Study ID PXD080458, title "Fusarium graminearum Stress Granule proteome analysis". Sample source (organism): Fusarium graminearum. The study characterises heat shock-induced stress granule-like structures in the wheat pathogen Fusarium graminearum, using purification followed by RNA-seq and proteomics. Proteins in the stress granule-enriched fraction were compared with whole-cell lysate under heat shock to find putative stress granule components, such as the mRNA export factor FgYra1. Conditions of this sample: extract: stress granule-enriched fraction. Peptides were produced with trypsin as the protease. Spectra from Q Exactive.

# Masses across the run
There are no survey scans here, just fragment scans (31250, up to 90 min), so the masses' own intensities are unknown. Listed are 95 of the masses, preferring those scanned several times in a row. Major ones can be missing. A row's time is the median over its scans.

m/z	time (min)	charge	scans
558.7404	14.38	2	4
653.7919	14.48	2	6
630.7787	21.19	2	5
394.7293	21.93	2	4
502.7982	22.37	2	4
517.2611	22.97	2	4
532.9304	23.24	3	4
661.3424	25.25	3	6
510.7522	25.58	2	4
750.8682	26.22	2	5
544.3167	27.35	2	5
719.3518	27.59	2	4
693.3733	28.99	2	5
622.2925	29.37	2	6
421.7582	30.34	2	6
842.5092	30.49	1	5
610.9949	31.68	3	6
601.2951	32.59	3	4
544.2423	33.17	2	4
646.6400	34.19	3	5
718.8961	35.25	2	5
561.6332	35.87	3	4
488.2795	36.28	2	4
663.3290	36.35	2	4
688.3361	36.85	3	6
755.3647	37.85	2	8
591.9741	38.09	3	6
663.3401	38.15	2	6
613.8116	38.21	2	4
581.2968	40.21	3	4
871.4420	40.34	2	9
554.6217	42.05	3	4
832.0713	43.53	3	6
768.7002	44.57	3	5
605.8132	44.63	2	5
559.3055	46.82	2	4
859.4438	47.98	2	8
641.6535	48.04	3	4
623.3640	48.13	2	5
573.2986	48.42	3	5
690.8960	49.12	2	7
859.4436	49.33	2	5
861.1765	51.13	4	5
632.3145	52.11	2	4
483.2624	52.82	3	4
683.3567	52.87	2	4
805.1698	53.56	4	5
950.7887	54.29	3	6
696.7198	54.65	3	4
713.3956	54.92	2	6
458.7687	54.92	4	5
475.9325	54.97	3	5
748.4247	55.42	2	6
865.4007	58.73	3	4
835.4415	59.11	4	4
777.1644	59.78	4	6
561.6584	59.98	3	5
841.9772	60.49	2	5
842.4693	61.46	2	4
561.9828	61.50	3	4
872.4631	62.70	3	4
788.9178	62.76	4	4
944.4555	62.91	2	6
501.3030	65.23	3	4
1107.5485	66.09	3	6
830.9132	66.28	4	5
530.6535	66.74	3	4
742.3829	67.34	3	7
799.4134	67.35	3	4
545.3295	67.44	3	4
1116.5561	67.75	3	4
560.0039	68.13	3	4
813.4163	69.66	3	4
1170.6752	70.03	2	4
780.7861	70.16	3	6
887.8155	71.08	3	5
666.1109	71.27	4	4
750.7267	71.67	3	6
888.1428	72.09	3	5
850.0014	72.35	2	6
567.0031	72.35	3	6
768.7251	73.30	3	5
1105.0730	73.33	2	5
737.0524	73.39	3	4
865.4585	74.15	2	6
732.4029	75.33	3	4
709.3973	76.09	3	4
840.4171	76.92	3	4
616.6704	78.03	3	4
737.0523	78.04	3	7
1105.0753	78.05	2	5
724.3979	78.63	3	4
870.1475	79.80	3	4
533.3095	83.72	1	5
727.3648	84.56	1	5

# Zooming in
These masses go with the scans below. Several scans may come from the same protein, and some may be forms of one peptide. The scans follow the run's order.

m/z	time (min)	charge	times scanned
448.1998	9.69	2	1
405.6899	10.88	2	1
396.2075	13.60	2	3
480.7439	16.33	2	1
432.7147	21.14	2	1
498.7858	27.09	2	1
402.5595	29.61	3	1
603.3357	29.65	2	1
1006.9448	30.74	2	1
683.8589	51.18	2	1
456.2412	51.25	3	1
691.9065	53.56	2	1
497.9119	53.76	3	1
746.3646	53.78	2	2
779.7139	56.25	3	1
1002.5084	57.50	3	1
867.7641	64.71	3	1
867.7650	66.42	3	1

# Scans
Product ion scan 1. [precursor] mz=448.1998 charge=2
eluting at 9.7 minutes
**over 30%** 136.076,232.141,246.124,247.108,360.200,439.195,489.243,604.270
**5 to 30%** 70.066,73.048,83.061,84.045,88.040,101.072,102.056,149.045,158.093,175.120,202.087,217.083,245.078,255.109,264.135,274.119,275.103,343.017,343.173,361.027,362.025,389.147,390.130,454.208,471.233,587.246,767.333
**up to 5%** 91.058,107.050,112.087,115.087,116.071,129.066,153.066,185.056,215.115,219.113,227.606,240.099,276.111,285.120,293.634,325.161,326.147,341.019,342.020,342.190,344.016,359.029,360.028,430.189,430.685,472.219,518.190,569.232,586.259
Interpretation: QYDEQGR - 99%
Fragment matches: y1 (175.12); y2 (232.14); y3 (360.20); y4 (489.24); y5 (604.27); y6 (767.33); y1-NH3 (158.09); y2-NH3 (215.12); y3-H2O (342.19); y3-NH3 (343.17); y4-H2O (471.23); y4-NH3 (472.22); y5-H2O (586.26); y5-NH3 (587.25); y5-H2O 2+ (293.63); b2-H2O (274.12); b2-NH3 (275.10); b3-H2O (389.15); b3-NH3 (390.13); b4-H2O (518.19); a1 (101.07); a2 (264.14); precursor-H2O 2+ (439.20); int DE-CO (217.08); int DE (245.08); immonium E-H2O (84.05); immonium D (88.04); immonium E (102.06); immonium R-NH3 (112.09); immonium Y (136.08)

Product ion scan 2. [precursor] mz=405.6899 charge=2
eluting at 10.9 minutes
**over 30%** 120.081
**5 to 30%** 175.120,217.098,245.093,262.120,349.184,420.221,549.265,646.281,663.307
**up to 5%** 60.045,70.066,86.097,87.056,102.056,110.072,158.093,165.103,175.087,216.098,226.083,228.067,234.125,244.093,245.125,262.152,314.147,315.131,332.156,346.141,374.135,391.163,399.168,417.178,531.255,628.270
Interpretation: FNEASSR - 99%
Fragment matches: y1 (175.12); y2 (262.15); y3 (349.18); y4 (420.22); y5 (549.27); y6 (663.31); y6 2+ (332.16); b2 (262.12); b3 (391.16); y1-NH3 (158.09); y2-NH3 (245.13); y5-H2O (531.26); y6-NH3 (646.28); b2-NH3 (245.09); b3-NH3 (374.14); a2 (234.13); int NE-CO (216.10); int NE-H2O (226.08); int NE (244.09); int NEA (315.13); immonium S (60.05); immonium N (87.06); immonium E (102.06); immonium F (120.08)

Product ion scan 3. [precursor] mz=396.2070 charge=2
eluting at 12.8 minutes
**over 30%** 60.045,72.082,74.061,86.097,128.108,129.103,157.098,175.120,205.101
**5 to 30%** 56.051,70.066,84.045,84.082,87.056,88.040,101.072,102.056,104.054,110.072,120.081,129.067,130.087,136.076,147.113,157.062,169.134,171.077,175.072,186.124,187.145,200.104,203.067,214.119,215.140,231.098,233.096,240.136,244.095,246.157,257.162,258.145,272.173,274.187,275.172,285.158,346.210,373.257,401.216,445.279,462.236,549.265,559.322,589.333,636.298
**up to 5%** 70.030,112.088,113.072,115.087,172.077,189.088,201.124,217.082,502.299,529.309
Interpretation: TMNVAQK - 99%
Fragment matches: y1 (147.11); y2 (275.17); y3 (346.21); y4 (445.28); y5 (559.32); b2 (233.10); y1-H2O (129.10); y1-NH3 (130.09); y2-H2O (257.16); y2-NH3 (258.15); a1 (74.06); a2 (205.10); int NVA (285.16); immonium V (72.08); immonium Q-NH3 (84.05); immonium K-NH3 (84.08); immonium N (87.06); immonium Q (101.07); immonium M (104.05)

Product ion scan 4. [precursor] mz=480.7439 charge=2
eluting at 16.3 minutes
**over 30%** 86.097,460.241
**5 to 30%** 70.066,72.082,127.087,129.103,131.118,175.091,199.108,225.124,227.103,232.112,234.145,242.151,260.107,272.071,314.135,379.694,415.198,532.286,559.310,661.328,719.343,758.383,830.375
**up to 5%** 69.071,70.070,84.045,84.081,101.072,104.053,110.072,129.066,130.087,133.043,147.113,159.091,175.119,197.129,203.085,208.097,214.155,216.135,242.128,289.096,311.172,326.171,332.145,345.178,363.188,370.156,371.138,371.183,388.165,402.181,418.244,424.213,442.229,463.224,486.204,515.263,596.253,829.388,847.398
Interpretation: IQC(cam)VPESK - 99%
Fragment matches: y1 (147.11); y2 (234.15); y3 (363.19); y4 (460.24); y5 (559.31); y6 (719.34); y7 (847.40); b2 (242.15); b3 (402.18); y1-H2O (129.10); y1-NH3 (130.09); y2-H2O (216.14); y3-H2O (345.18); y4-H2O (442.23); y7-H2O (829.39); y7-NH3 (830.38); y7-H2O 2+ (415.20); b2-NH3 (225.12); a2 (214.16); int VP (197.13); int PE-CO (199.11); int PE (227.10); int C(cam)V-CO (232.11); int C(cam)V (260.11); int QC(cam) (289.10); int PES (314.14); int VPE (326.17); int QC(cam)V (388.17); int C(cam)VPE (486.20); immonium P (70.07); immonium V (72.08); immonium E-H2O (84.05); immonium K-NH3 (84.08); immonium L/I (86.10); immonium Q (101.07); immonium C(cam) (133.04)

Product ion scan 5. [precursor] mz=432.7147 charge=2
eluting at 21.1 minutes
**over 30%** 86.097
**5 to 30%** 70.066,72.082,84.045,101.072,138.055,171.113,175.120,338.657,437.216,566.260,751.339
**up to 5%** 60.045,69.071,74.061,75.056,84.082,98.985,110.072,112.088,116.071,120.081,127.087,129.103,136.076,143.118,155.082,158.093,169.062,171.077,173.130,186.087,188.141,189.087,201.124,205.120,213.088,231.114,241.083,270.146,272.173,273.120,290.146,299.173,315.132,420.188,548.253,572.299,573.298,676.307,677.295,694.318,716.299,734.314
Interpretation: IGQEFDR - 99%
Fragment matches: y1 (175.12); y2 (290.15); y3 (437.22); y4 (566.26); y5 (694.32); y6 (751.34); b2 (171.11); b3 (299.17); y1-NH3 (158.09); y2-NH3 (273.12); y3-NH3 (420.19); y4-H2O (548.25); y5-H2O (676.31); y5-NH3 (677.30); y5-H2O 2+ (338.66); y6-NH3 (734.31); a2 (143.12); int GQ (186.09); int GQE (315.13); immonium E-H2O (84.05); immonium L/I (86.10); immonium Q (101.07); immonium R-NH3 (112.09); immonium F (120.08)

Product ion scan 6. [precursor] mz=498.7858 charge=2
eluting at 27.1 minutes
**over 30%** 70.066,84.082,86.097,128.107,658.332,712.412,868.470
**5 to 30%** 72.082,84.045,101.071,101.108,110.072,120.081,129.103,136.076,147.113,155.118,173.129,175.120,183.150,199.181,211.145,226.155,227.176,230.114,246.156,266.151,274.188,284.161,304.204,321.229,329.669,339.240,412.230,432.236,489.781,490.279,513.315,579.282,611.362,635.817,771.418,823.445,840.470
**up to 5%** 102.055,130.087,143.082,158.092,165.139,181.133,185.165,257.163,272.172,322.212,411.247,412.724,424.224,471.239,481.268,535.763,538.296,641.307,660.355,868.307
Interpretation: KPLPEAWR - 99%
Fragment matches: y1 (175.12); y3 (432.24); y5 (658.33); y5 2+ (329.67); y6 (771.42); y7 (868.47); b2 (226.16); b3 (339.24); y1-NH3 (158.09); y5-NH3 (641.31); b3-H2O (321.23); b3-NH3 (322.21); a1 (101.11); precursor-H2O 2+ (489.78); precursor-NH3 2+ (490.28); immonium P (70.07); immonium E-H2O (84.05); immonium K-NH3 (84.08); immonium L/I (86.10); immonium E (102.06)

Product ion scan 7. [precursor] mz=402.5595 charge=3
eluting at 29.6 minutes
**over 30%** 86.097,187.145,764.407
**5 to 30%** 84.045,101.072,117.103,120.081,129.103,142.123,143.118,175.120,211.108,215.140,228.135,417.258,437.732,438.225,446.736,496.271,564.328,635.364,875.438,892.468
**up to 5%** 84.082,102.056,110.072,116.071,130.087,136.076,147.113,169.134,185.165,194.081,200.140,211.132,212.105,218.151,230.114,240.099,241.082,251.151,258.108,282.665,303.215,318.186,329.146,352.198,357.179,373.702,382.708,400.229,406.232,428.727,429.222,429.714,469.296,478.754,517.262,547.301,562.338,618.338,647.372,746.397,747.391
Interpretation: TIVQEAFNKR - 99%
Fragment matches: y1 (175.12); y2 (303.22); y3 (417.26); y4 (564.33); y4 2+ (282.67); y5 (635.36); y5 2+ (318.19); y6 (764.41); y6 2+ (382.71); y7 (892.47); y7 2+ (446.74); y8 2+ (496.27); b2 (215.14); y3-NH3 (400.23); y4-NH3 (547.30); y5-NH3 (618.34); y6-H2O (746.40); y6-H2O 2+ (373.70); y7-NH3 (875.44); y7-H2O 2+ (437.73); y7-NH3 2+ (438.23); a2 (187.15); int VQ-CO (200.14); int VQ (228.14); int QE-CO (230.11); int QE-H2O (240.10); int QE (258.11); int QEA (329.15); int VQE (357.18); immonium E-H2O (84.05); immonium K-NH3 (84.08); immonium L/I (86.10); immonium Q (101.07); immonium E (102.06); immonium F (120.08)

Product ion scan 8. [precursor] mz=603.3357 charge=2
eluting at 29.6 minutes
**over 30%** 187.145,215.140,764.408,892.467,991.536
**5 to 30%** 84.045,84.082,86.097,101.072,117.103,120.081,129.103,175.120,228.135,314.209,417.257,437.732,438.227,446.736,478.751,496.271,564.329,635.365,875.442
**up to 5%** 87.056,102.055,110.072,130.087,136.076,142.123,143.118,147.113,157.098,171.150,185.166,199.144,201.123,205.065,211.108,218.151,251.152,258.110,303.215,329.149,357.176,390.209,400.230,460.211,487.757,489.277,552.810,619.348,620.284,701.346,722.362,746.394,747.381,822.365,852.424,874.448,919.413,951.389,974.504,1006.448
Same neutral mass as scan 7, at another charge and at about the same time. Recurring here: that scan's y2, y3, y4, y5, y6, y7, y7 2+ and y8 2+.
Interpretation: TIVQEAFNKR - 99%
Fragment matches: y1 (175.12); y2 (303.22); y3 (417.26); y4 (564.33); y5 (635.37); y6 (764.41); y7 (892.47); y7 2+ (446.74); y8 (991.54); y8 2+ (496.27); y9 2+ (552.81); b2 (215.14); b3 (314.21); y3-NH3 (400.23); y6-H2O (746.39); y6-NH3 (747.38); y7-H2O (874.45); y7-NH3 (875.44); y7-H2O 2+ (437.73); y7-NH3 2+ (438.23); y8-NH3 (974.50); y8-NH3 2+ (487.76); a2 (187.15); int VQ (228.14); int QE (258.11); int QEA (329.15); int VQE (357.18); immonium E-H2O (84.05); immonium K-NH3 (84.08); immonium L/I (86.10); immonium N (87.06); immonium Q (101.07); immonium E (102.06); immonium F (120.08)

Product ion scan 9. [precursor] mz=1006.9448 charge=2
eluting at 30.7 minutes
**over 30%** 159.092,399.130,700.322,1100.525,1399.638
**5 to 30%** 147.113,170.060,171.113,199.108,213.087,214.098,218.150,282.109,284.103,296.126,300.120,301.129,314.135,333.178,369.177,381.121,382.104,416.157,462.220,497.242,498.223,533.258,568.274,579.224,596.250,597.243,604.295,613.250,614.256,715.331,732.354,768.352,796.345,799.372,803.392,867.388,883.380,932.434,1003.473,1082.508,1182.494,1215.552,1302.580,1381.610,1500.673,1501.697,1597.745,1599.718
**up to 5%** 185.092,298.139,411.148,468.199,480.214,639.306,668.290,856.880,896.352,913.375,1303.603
Interpretation: WNDPTPSDPAEAQAAEDAK - 99%
Fragment matches: y1 (147.11); y2 (218.15); y3 (333.18); y4 (462.22); y5 (533.26); y6 (604.30); y7 (732.35); y8 (803.39); y9 (932.43); y10 (1003.47); y11 (1100.53); y12 (1215.55); y13 (1302.58); y14 (1399.64); y14 2+ (700.32); y15 (1500.67); y16 (1597.75); y16 2+ (799.37); y17 2+ (856.88); b2 (301.13); b3 (416.16); b5 (614.26); b8 (913.38); y7-NH3 (715.33); y11-H2O (1082.51); b2-NH3 (284.10); b3-NH3 (399.13); b5-H2O (596.25); b8-NH3 (896.35); int PT-CO (171.11); int PS (185.09); int PT (199.11); int DP (213.09); int PSD-H2O (282.11); int DPT-H2O (296.13); int PAE (298.14); int PSD (300.12); int DPT (314.14); int PAEA (369.18); int PTPSD (498.22); int PAEAQA (568.27); immonium W (159.09)

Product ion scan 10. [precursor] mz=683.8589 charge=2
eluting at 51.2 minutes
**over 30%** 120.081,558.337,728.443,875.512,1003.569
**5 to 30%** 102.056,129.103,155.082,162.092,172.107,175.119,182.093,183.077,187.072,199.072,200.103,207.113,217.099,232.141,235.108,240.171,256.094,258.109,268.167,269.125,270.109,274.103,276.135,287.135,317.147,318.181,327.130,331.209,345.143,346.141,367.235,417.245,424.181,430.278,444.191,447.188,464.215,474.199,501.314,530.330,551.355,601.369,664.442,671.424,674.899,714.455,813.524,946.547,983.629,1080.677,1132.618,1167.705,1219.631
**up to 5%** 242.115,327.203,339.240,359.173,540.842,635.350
Interpretation: FSEGAFGLGAVVGR - 99%
Fragment matches: y1 (175.12); y2 (232.14); y3 (331.21); y4 (430.28); y5 (501.31); y6 (558.34); y7 (671.42); y8 (728.44); y9 (875.51); y10 (946.55); y11 (1003.57); y12 (1132.62); b2 (235.11); b2-H2O (217.10); b3-H2O (346.14); b5-H2O (474.20); a2 (207.11); int EG (187.07); int SEG-H2O (256.09); int EGA (258.11); int SEG (274.10); int GAF (276.14); int FGL (318.18); int GAVV (327.20); int SEGA (345.14); immonium E (102.06); immonium F (120.08)
Probable second peptide in the scan: QASPGIVIALVGNK/2 at m/z 683.91, with b2 (200.10); b3 (287.14); y4 (417.25); y5 (530.33); y6 (601.37); y7 (714.46); y8 (813.52); y10 (983.63); y11 (1080.68); y12 (1167.71)

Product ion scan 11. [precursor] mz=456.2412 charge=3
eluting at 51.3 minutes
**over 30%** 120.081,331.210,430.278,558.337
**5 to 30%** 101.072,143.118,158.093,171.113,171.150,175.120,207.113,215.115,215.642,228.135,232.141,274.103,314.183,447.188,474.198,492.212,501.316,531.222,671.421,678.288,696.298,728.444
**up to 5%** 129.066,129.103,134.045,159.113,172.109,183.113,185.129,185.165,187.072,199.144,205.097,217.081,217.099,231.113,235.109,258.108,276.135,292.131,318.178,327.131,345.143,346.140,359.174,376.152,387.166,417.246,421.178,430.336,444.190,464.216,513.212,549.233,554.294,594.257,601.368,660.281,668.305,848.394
Same neutral mass as scan 10, in a different charge state and at about the same time. Shared peaks include scan 10's y1, y2, y3, y4, y5, y6, y7 and y8.
Interpretation: FSEGAFGLGAVVGR - 99%
Fragment matches: y1 (175.12); y2 (232.14); y3 (331.21); y4 (430.28); y4 2+ (215.64); y5 (501.32); y6 (558.34); y7 (671.42); y8 (728.44); b2 (235.11); b4 (421.18); b5 (492.21); b7 (696.30); y1-NH3 (158.09); y2-NH3 (215.12); y3-NH3 (314.18); b2-H2O (217.10); b3-H2O (346.14); b5-H2O (474.20); b7-H2O (678.29); b9-H2O (848.39); a2 (207.11); a5 (464.22); a7 (668.31); int GA-CO (101.07); int GA (129.07); int GL-CO (143.12); int GL (171.11); int VV-CO (171.15); int EG (187.07); int VV (199.14); int FG (205.10); int SE (217.08); int GLG (228.14); int EGA (258.11); int SEG (274.10); int GAF (276.14); int SEGA (345.14); immonium F (120.08)

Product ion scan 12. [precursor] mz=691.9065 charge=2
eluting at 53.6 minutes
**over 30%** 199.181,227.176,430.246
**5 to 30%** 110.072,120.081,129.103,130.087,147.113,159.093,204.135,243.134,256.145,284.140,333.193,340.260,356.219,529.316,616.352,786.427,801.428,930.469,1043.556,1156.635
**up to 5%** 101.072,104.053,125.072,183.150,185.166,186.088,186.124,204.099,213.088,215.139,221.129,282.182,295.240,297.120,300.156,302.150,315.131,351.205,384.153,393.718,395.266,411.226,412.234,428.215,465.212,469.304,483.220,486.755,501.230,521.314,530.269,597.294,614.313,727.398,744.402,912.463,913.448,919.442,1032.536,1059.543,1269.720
Interpretation: ILILEGQSVPWK - 99%
Fragment matches: y1 (147.11); y2 (333.19); y3 (430.25); y4 (529.32); y5 (616.35); y6 (744.40); y7 (801.43); y8 (930.47); y9 (1043.56); y10 (1156.64); y11 (1269.72); b2 (227.18); b3 (340.26); y1-H2O (129.10); y1-NH3 (130.09); y3-H2O (412.23); y8-H2O (912.46); y8-NH3 (913.45); a2 (199.18); int GQ (186.09); int LE-CO (215.14); int LE (243.13); int PW-CO (256.15); int PW (284.14); int EGQ-H2O (297.12); int LEG (300.16); int EGQ (315.13); int ILE (356.22); int LEGQ (428.22); int LILE (469.30); immonium Q (101.07); immonium W (159.09)

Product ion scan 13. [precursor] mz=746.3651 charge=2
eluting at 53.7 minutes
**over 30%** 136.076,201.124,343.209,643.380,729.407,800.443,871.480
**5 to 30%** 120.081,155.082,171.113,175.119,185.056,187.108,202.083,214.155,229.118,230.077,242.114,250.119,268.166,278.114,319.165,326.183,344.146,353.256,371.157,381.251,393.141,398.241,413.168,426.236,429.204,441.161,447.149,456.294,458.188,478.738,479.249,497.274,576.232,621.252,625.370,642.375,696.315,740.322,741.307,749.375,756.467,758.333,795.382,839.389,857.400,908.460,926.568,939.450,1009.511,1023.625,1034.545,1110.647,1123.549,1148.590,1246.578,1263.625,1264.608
Interpretation: DLDNYAASWLPAR - 99%
Fragment matches: y1 (175.12); y3 (343.21); y4 (456.29); y5 (642.38); y6 (729.41); y7 (800.44); y8 (871.48); y9 (1034.55); y10 (1148.59); y11 (1263.63); b2 (229.12); b3 (344.15); b4 (458.19); b5 (621.25); b11 (1246.58); y3-NH3 (326.18); b4-NH3 (441.16); a2 (201.12); int DN-CO (202.08); int DN (230.08); int NY-CO (250.12); int NY (278.11); int DNY (393.14); immonium Y (136.08)

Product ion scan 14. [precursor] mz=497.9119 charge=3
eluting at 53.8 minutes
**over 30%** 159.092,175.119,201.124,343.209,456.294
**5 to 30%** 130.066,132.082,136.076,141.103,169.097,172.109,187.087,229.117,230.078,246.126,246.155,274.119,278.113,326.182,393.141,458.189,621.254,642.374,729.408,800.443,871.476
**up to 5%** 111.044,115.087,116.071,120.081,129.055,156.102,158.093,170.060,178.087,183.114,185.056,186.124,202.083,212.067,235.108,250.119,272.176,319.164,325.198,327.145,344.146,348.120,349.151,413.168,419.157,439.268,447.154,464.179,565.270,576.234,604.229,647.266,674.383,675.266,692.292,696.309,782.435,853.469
The same neutral mass as scan 13, at another charge and at about the same time. Shared peaks include scan 13's b5, y1, y3, y4, y5, y6, y7 and y8.
Interpretation: DLDNYAASWLPAR - 99%
Fragment matches: y1 (175.12); y2 (246.16); y3 (343.21); y3 2+ (172.11); y4 (456.29); y5 (642.37); y6 (729.41); y7 (800.44); y8 (871.48); b2 (229.12); b3 (344.15); b4 (458.19); b5 (621.25); b6 (692.29); y1-NH3 (158.09); y3-H2O (325.20); y3-NH3 (326.18); y4-NH3 (439.27); y7-H2O (782.44); y8-H2O (853.47); b5-NH3 (604.23); b6-NH3 (675.27); a2 (201.12); int PA-CO (141.10); int PA (169.10); int DN-CO (202.08); int DN (230.08); int YA (235.11); int SW-CO (246.13); int NY-CO (250.12); int SW (274.12); int NY (278.11); int NYA (349.15); int DNY (393.14); int DNYA (464.18); immonium Y (136.08); immonium W (159.09)

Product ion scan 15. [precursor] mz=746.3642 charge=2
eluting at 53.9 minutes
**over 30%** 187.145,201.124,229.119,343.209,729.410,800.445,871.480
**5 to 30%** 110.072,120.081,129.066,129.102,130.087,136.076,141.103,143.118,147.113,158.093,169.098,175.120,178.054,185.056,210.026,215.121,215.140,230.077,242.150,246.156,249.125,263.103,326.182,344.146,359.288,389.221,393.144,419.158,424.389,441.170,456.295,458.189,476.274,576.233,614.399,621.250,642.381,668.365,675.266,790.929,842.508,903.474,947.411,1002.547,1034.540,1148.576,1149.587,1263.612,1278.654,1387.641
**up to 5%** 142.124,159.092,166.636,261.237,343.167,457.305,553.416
Same neutral mass as scan 14, at another charge and at about the same time. The peaks in common include that scan's y1, y2, y3, y4, y5, y6, y7 and y8.
Interpretation: DLDNYAASWLPAR - 99%
Fragment matches: y1 (175.12); y2 (246.16); y3 (343.21); y4 (456.30); y5 (642.38); y6 (729.41); y7 (800.45); y8 (871.48); y9 (1034.54); y10 (1148.58); y11 (1263.61); b2 (229.12); b3 (344.15); b4 (458.19); b5 (621.25); y1-NH3 (158.09); y3-NH3 (326.18); b6-NH3 (675.27); a2 (201.12); int PA-CO (141.10); int PA (169.10); int DN (230.08); int DNY (393.14); immonium Y (136.08); immonium W (159.09); y10 isotope (1149.59)

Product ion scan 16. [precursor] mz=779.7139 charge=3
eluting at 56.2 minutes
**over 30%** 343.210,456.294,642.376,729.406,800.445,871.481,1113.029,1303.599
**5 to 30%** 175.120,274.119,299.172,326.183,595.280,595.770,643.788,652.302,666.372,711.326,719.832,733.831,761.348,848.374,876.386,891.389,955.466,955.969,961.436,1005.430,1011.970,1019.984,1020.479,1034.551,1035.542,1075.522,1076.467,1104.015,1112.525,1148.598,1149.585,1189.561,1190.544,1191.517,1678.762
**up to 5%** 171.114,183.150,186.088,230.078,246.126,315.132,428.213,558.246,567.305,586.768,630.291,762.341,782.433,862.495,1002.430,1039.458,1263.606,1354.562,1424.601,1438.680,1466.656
Compared with scan 13, this peptide measures about 845.40 Da heavier. Recurring here: that scan's y4, y5, y6, y7, y8, y9, y10 and y11. Shifted by that mass: that scan's b3 to 1189.56 (b10 here), b4 to 1303.60 (b11 here), b5 to 1466.66 (b12 here).
Interpretation: IGQEFDRDLDNYAASWLPAR - 99%
Fragment matches: y1 (175.12); y3 (343.21); y4 (456.29); y5 (642.38); y6 (729.41); y7 (800.45); y8 (871.48); y9 (1034.55); y10 (1148.60); y11 (1263.61); y16 2+ (955.47); y17 2+ (1019.98); y19 2+ (1112.53); b2 (171.11); b3 (299.17); b4 (428.21); b8 (961.44); b10 (1189.56); b10 2+ (595.28); b11 (1303.60); b11 2+ (652.30); b12 (1466.66); b12 2+ (733.83); b15 2+ (848.37); y3-NH3 (326.18); y7-H2O (782.43); y19-NH3 2+ (1104.02); b10-NH3 2+ (586.77); b11-NH3 2+ (643.79); b15-NH3 (1678.76); int GQ (186.09); int DN (230.08); int SW-CO (246.13); int SW (274.12); int GQE (315.13); y16 2+ isotope (955.97); y17 2+ isotope (1020.48); y19 2+ isotope (1113.03)

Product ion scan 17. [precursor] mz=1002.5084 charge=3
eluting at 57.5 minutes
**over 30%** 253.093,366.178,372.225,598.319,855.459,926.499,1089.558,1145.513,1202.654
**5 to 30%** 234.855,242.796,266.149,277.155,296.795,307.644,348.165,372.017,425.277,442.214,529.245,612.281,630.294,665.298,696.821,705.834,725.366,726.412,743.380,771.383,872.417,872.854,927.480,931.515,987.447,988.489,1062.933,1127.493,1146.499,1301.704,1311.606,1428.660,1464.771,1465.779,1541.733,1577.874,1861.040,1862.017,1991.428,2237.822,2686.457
Interpretation: DHLYTLEDGTPSVIYVLYAEKPEPGAK - 99%
Fragment matches: y4 (372.23); y6 (598.32); y7 (726.41); y8 (855.46); y9 (926.50); y10 (1089.56); y11 (1202.65); y12 (1301.70); y13 (1464.77); y14 (1577.87); y17 (1861.04); b2 (253.09); b3 (366.18); b4 (529.25); b5 (630.29); b6 (743.38); b7 (872.42); b8 (987.45); b10 (1145.51); b12 2+ (665.30); b13 (1428.66); b14 (1541.73); b14 2+ (771.38); b3-H2O (348.17); b5-H2O (612.28); b6-H2O (725.37); b10-H2O (1127.49); b12-H2O (1311.61); b13-H2O 2+ (705.83); int LY (277.16); y13 isotope (1465.78)

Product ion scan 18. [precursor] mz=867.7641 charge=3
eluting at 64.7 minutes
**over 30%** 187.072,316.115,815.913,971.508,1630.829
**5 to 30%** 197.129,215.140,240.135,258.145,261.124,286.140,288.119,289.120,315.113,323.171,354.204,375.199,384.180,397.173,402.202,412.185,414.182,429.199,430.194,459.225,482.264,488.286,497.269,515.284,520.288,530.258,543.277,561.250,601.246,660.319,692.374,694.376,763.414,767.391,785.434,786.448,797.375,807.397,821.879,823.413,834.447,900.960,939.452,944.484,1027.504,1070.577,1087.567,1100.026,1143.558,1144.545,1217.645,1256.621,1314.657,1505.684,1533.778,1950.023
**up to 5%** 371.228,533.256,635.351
Interpretation: DAELDGISGIPGC(cam)VFVHAAGFIGGNK - 99%
Fragment matches: y4 (375.20); y5 (488.29); y6 (635.35); y7 (692.37); y8 (763.41); y9 (834.45); y10 (971.51); y11 (1070.58); y12 (1217.65); y15 (1533.78); y15 2+ (767.39); y16 (1630.83); y16 2+ (815.91); y18 2+ (900.96); y19 2+ (944.48); b2 (187.07); b3 (316.12); b4 (429.20); b6 (601.25); y16-NH3 2+ (807.40); a3 (288.12); int GIS-H2O (240.14); int GIS (258.15); int LDG (286.14); int PGC(cam) (315.11); int ISGI (371.23); int PGC(cam)V (414.18); int PGC(cam)VF (561.25); int PGC(cam)VFV (660.32)

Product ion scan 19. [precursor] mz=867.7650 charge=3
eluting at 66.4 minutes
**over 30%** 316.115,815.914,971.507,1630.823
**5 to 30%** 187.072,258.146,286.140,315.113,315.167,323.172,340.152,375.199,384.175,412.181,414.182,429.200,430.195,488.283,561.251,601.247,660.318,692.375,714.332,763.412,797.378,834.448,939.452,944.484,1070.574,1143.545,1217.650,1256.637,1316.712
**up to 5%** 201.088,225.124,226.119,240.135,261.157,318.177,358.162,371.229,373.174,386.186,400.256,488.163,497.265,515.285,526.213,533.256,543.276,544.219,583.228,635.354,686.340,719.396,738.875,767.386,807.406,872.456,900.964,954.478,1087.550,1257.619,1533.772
The same precursor as scan 18, but 2 min later. Recurring here: that scan's y11, y12, y15, y15 2+, y16, y16 2+, y18 2+ and y19 2+.
Interpretation: DAELDGISGIPGC(cam)VFVHAAGFIGGNK - 99%
Fragment matches: y2 (261.16); y3 (318.18); y4 (375.20); y5 (488.28); y6 (635.35); y7 (692.38); y8 (763.41); y9 (834.45); y10 (971.51); y11 (1070.57); y12 (1217.65); y13 (1316.71); y14 2+ (738.88); y15 (1533.77); y15 2+ (767.39); y16 (1630.82); y16 2+ (815.91); y17 2+ (872.46); y18 2+ (900.96); y19 2+ (944.48); b2 (187.07); b3 (316.12); b4 (429.20); b6 (601.25); b7 (714.33); y10-NH3 (954.48); y16-NH3 2+ (807.41); b5-H2O (526.21); a7 (686.34); int AE (201.09); int GIS-H2O (240.14); int GIS (258.15); int LDG (286.14); int PGC(cam) (315.11); int GISG (315.17); int ELD-H2O (340.15); int ELD (358.16); int ISGI (371.23); int DGIS (373.17); int PGC(cam)V (414.18); int PGC(cam)VF (561.25); int PGC(cam)VFV (660.32)

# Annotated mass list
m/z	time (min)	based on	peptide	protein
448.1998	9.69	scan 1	QYDEQGR	Uncharacterized protein (A0A2H3GVB2)
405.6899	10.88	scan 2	FNEASSR	Uncharacterized protein (A0A2H3GVB2)
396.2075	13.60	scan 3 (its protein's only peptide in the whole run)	TMNVAQK	Vacuolar protein-sorting-associated protein 46 (A0A2H3G3G4) (rests on one peptide)
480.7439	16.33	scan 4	IQC(cam)VPESK	Uncharacterized protein (A0A2H3GVB2)
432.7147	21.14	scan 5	IGQEFDR	Uncharacterized protein (A0A2H3GVB2)
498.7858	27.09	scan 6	KPLPEAWR	Uncharacterized protein (A0A2H3GVB2)
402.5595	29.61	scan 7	TIVQEAFNKR	Uncharacterized protein (A0A2H3GVB2)
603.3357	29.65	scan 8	TIVQEAFNKR	Uncharacterized protein (A0A2H3GVB2)
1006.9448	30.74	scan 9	WNDPTPSDPAEAQAAEDAK	Uncharacterized protein (A0A2H3GVB2)
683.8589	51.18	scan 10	FSEGAFGLGAVVGR	Uncharacterized protein (A0A2H3GVB2)
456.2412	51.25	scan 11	FSEGAFGLGAVVGR	Uncharacterized protein (A0A2H3GVB2)
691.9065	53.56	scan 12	ILILEGQSVPWK	Uncharacterized protein (A0A2H3GVB2)
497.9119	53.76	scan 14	DLDNYAASWLPAR	Uncharacterized protein (A0A2H3GVB2)
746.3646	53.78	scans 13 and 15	DLDNYAASWLPAR	Uncharacterized protein (A0A2H3GVB2)
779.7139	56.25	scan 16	IGQEFDRDLDNYAASWLPAR	Uncharacterized protein (A0A2H3GVB2)
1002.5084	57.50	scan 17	DHLYTLEDGTPSVIYVLYAEKPEPGAK	Uncharacterized protein (A0A2H3GVB2)
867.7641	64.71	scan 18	DAELDGISGIPGC(cam)VFVHAAGFIGGNK	Uncharacterized protein (A0A2H3GVB2)
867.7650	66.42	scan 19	DAELDGISGIPGC(cam)VFVHAAGFIGGNK	Uncharacterized protein (A0A2H3GVB2)

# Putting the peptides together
- Scans 1, 2, 4, 5, 6, 7, 8, 9, 10, 11, 12, 13, 14, 15, 16, 17, 18 and 19: 13 peptides of Uncharacterized protein (FUG_LOCUS179025, A0A2H3GVB2, Gibberella zeae). These scans cover residues 161-174, 179-234, 236-281, 284-291, 298-305 and 309-334 of its 349 residues.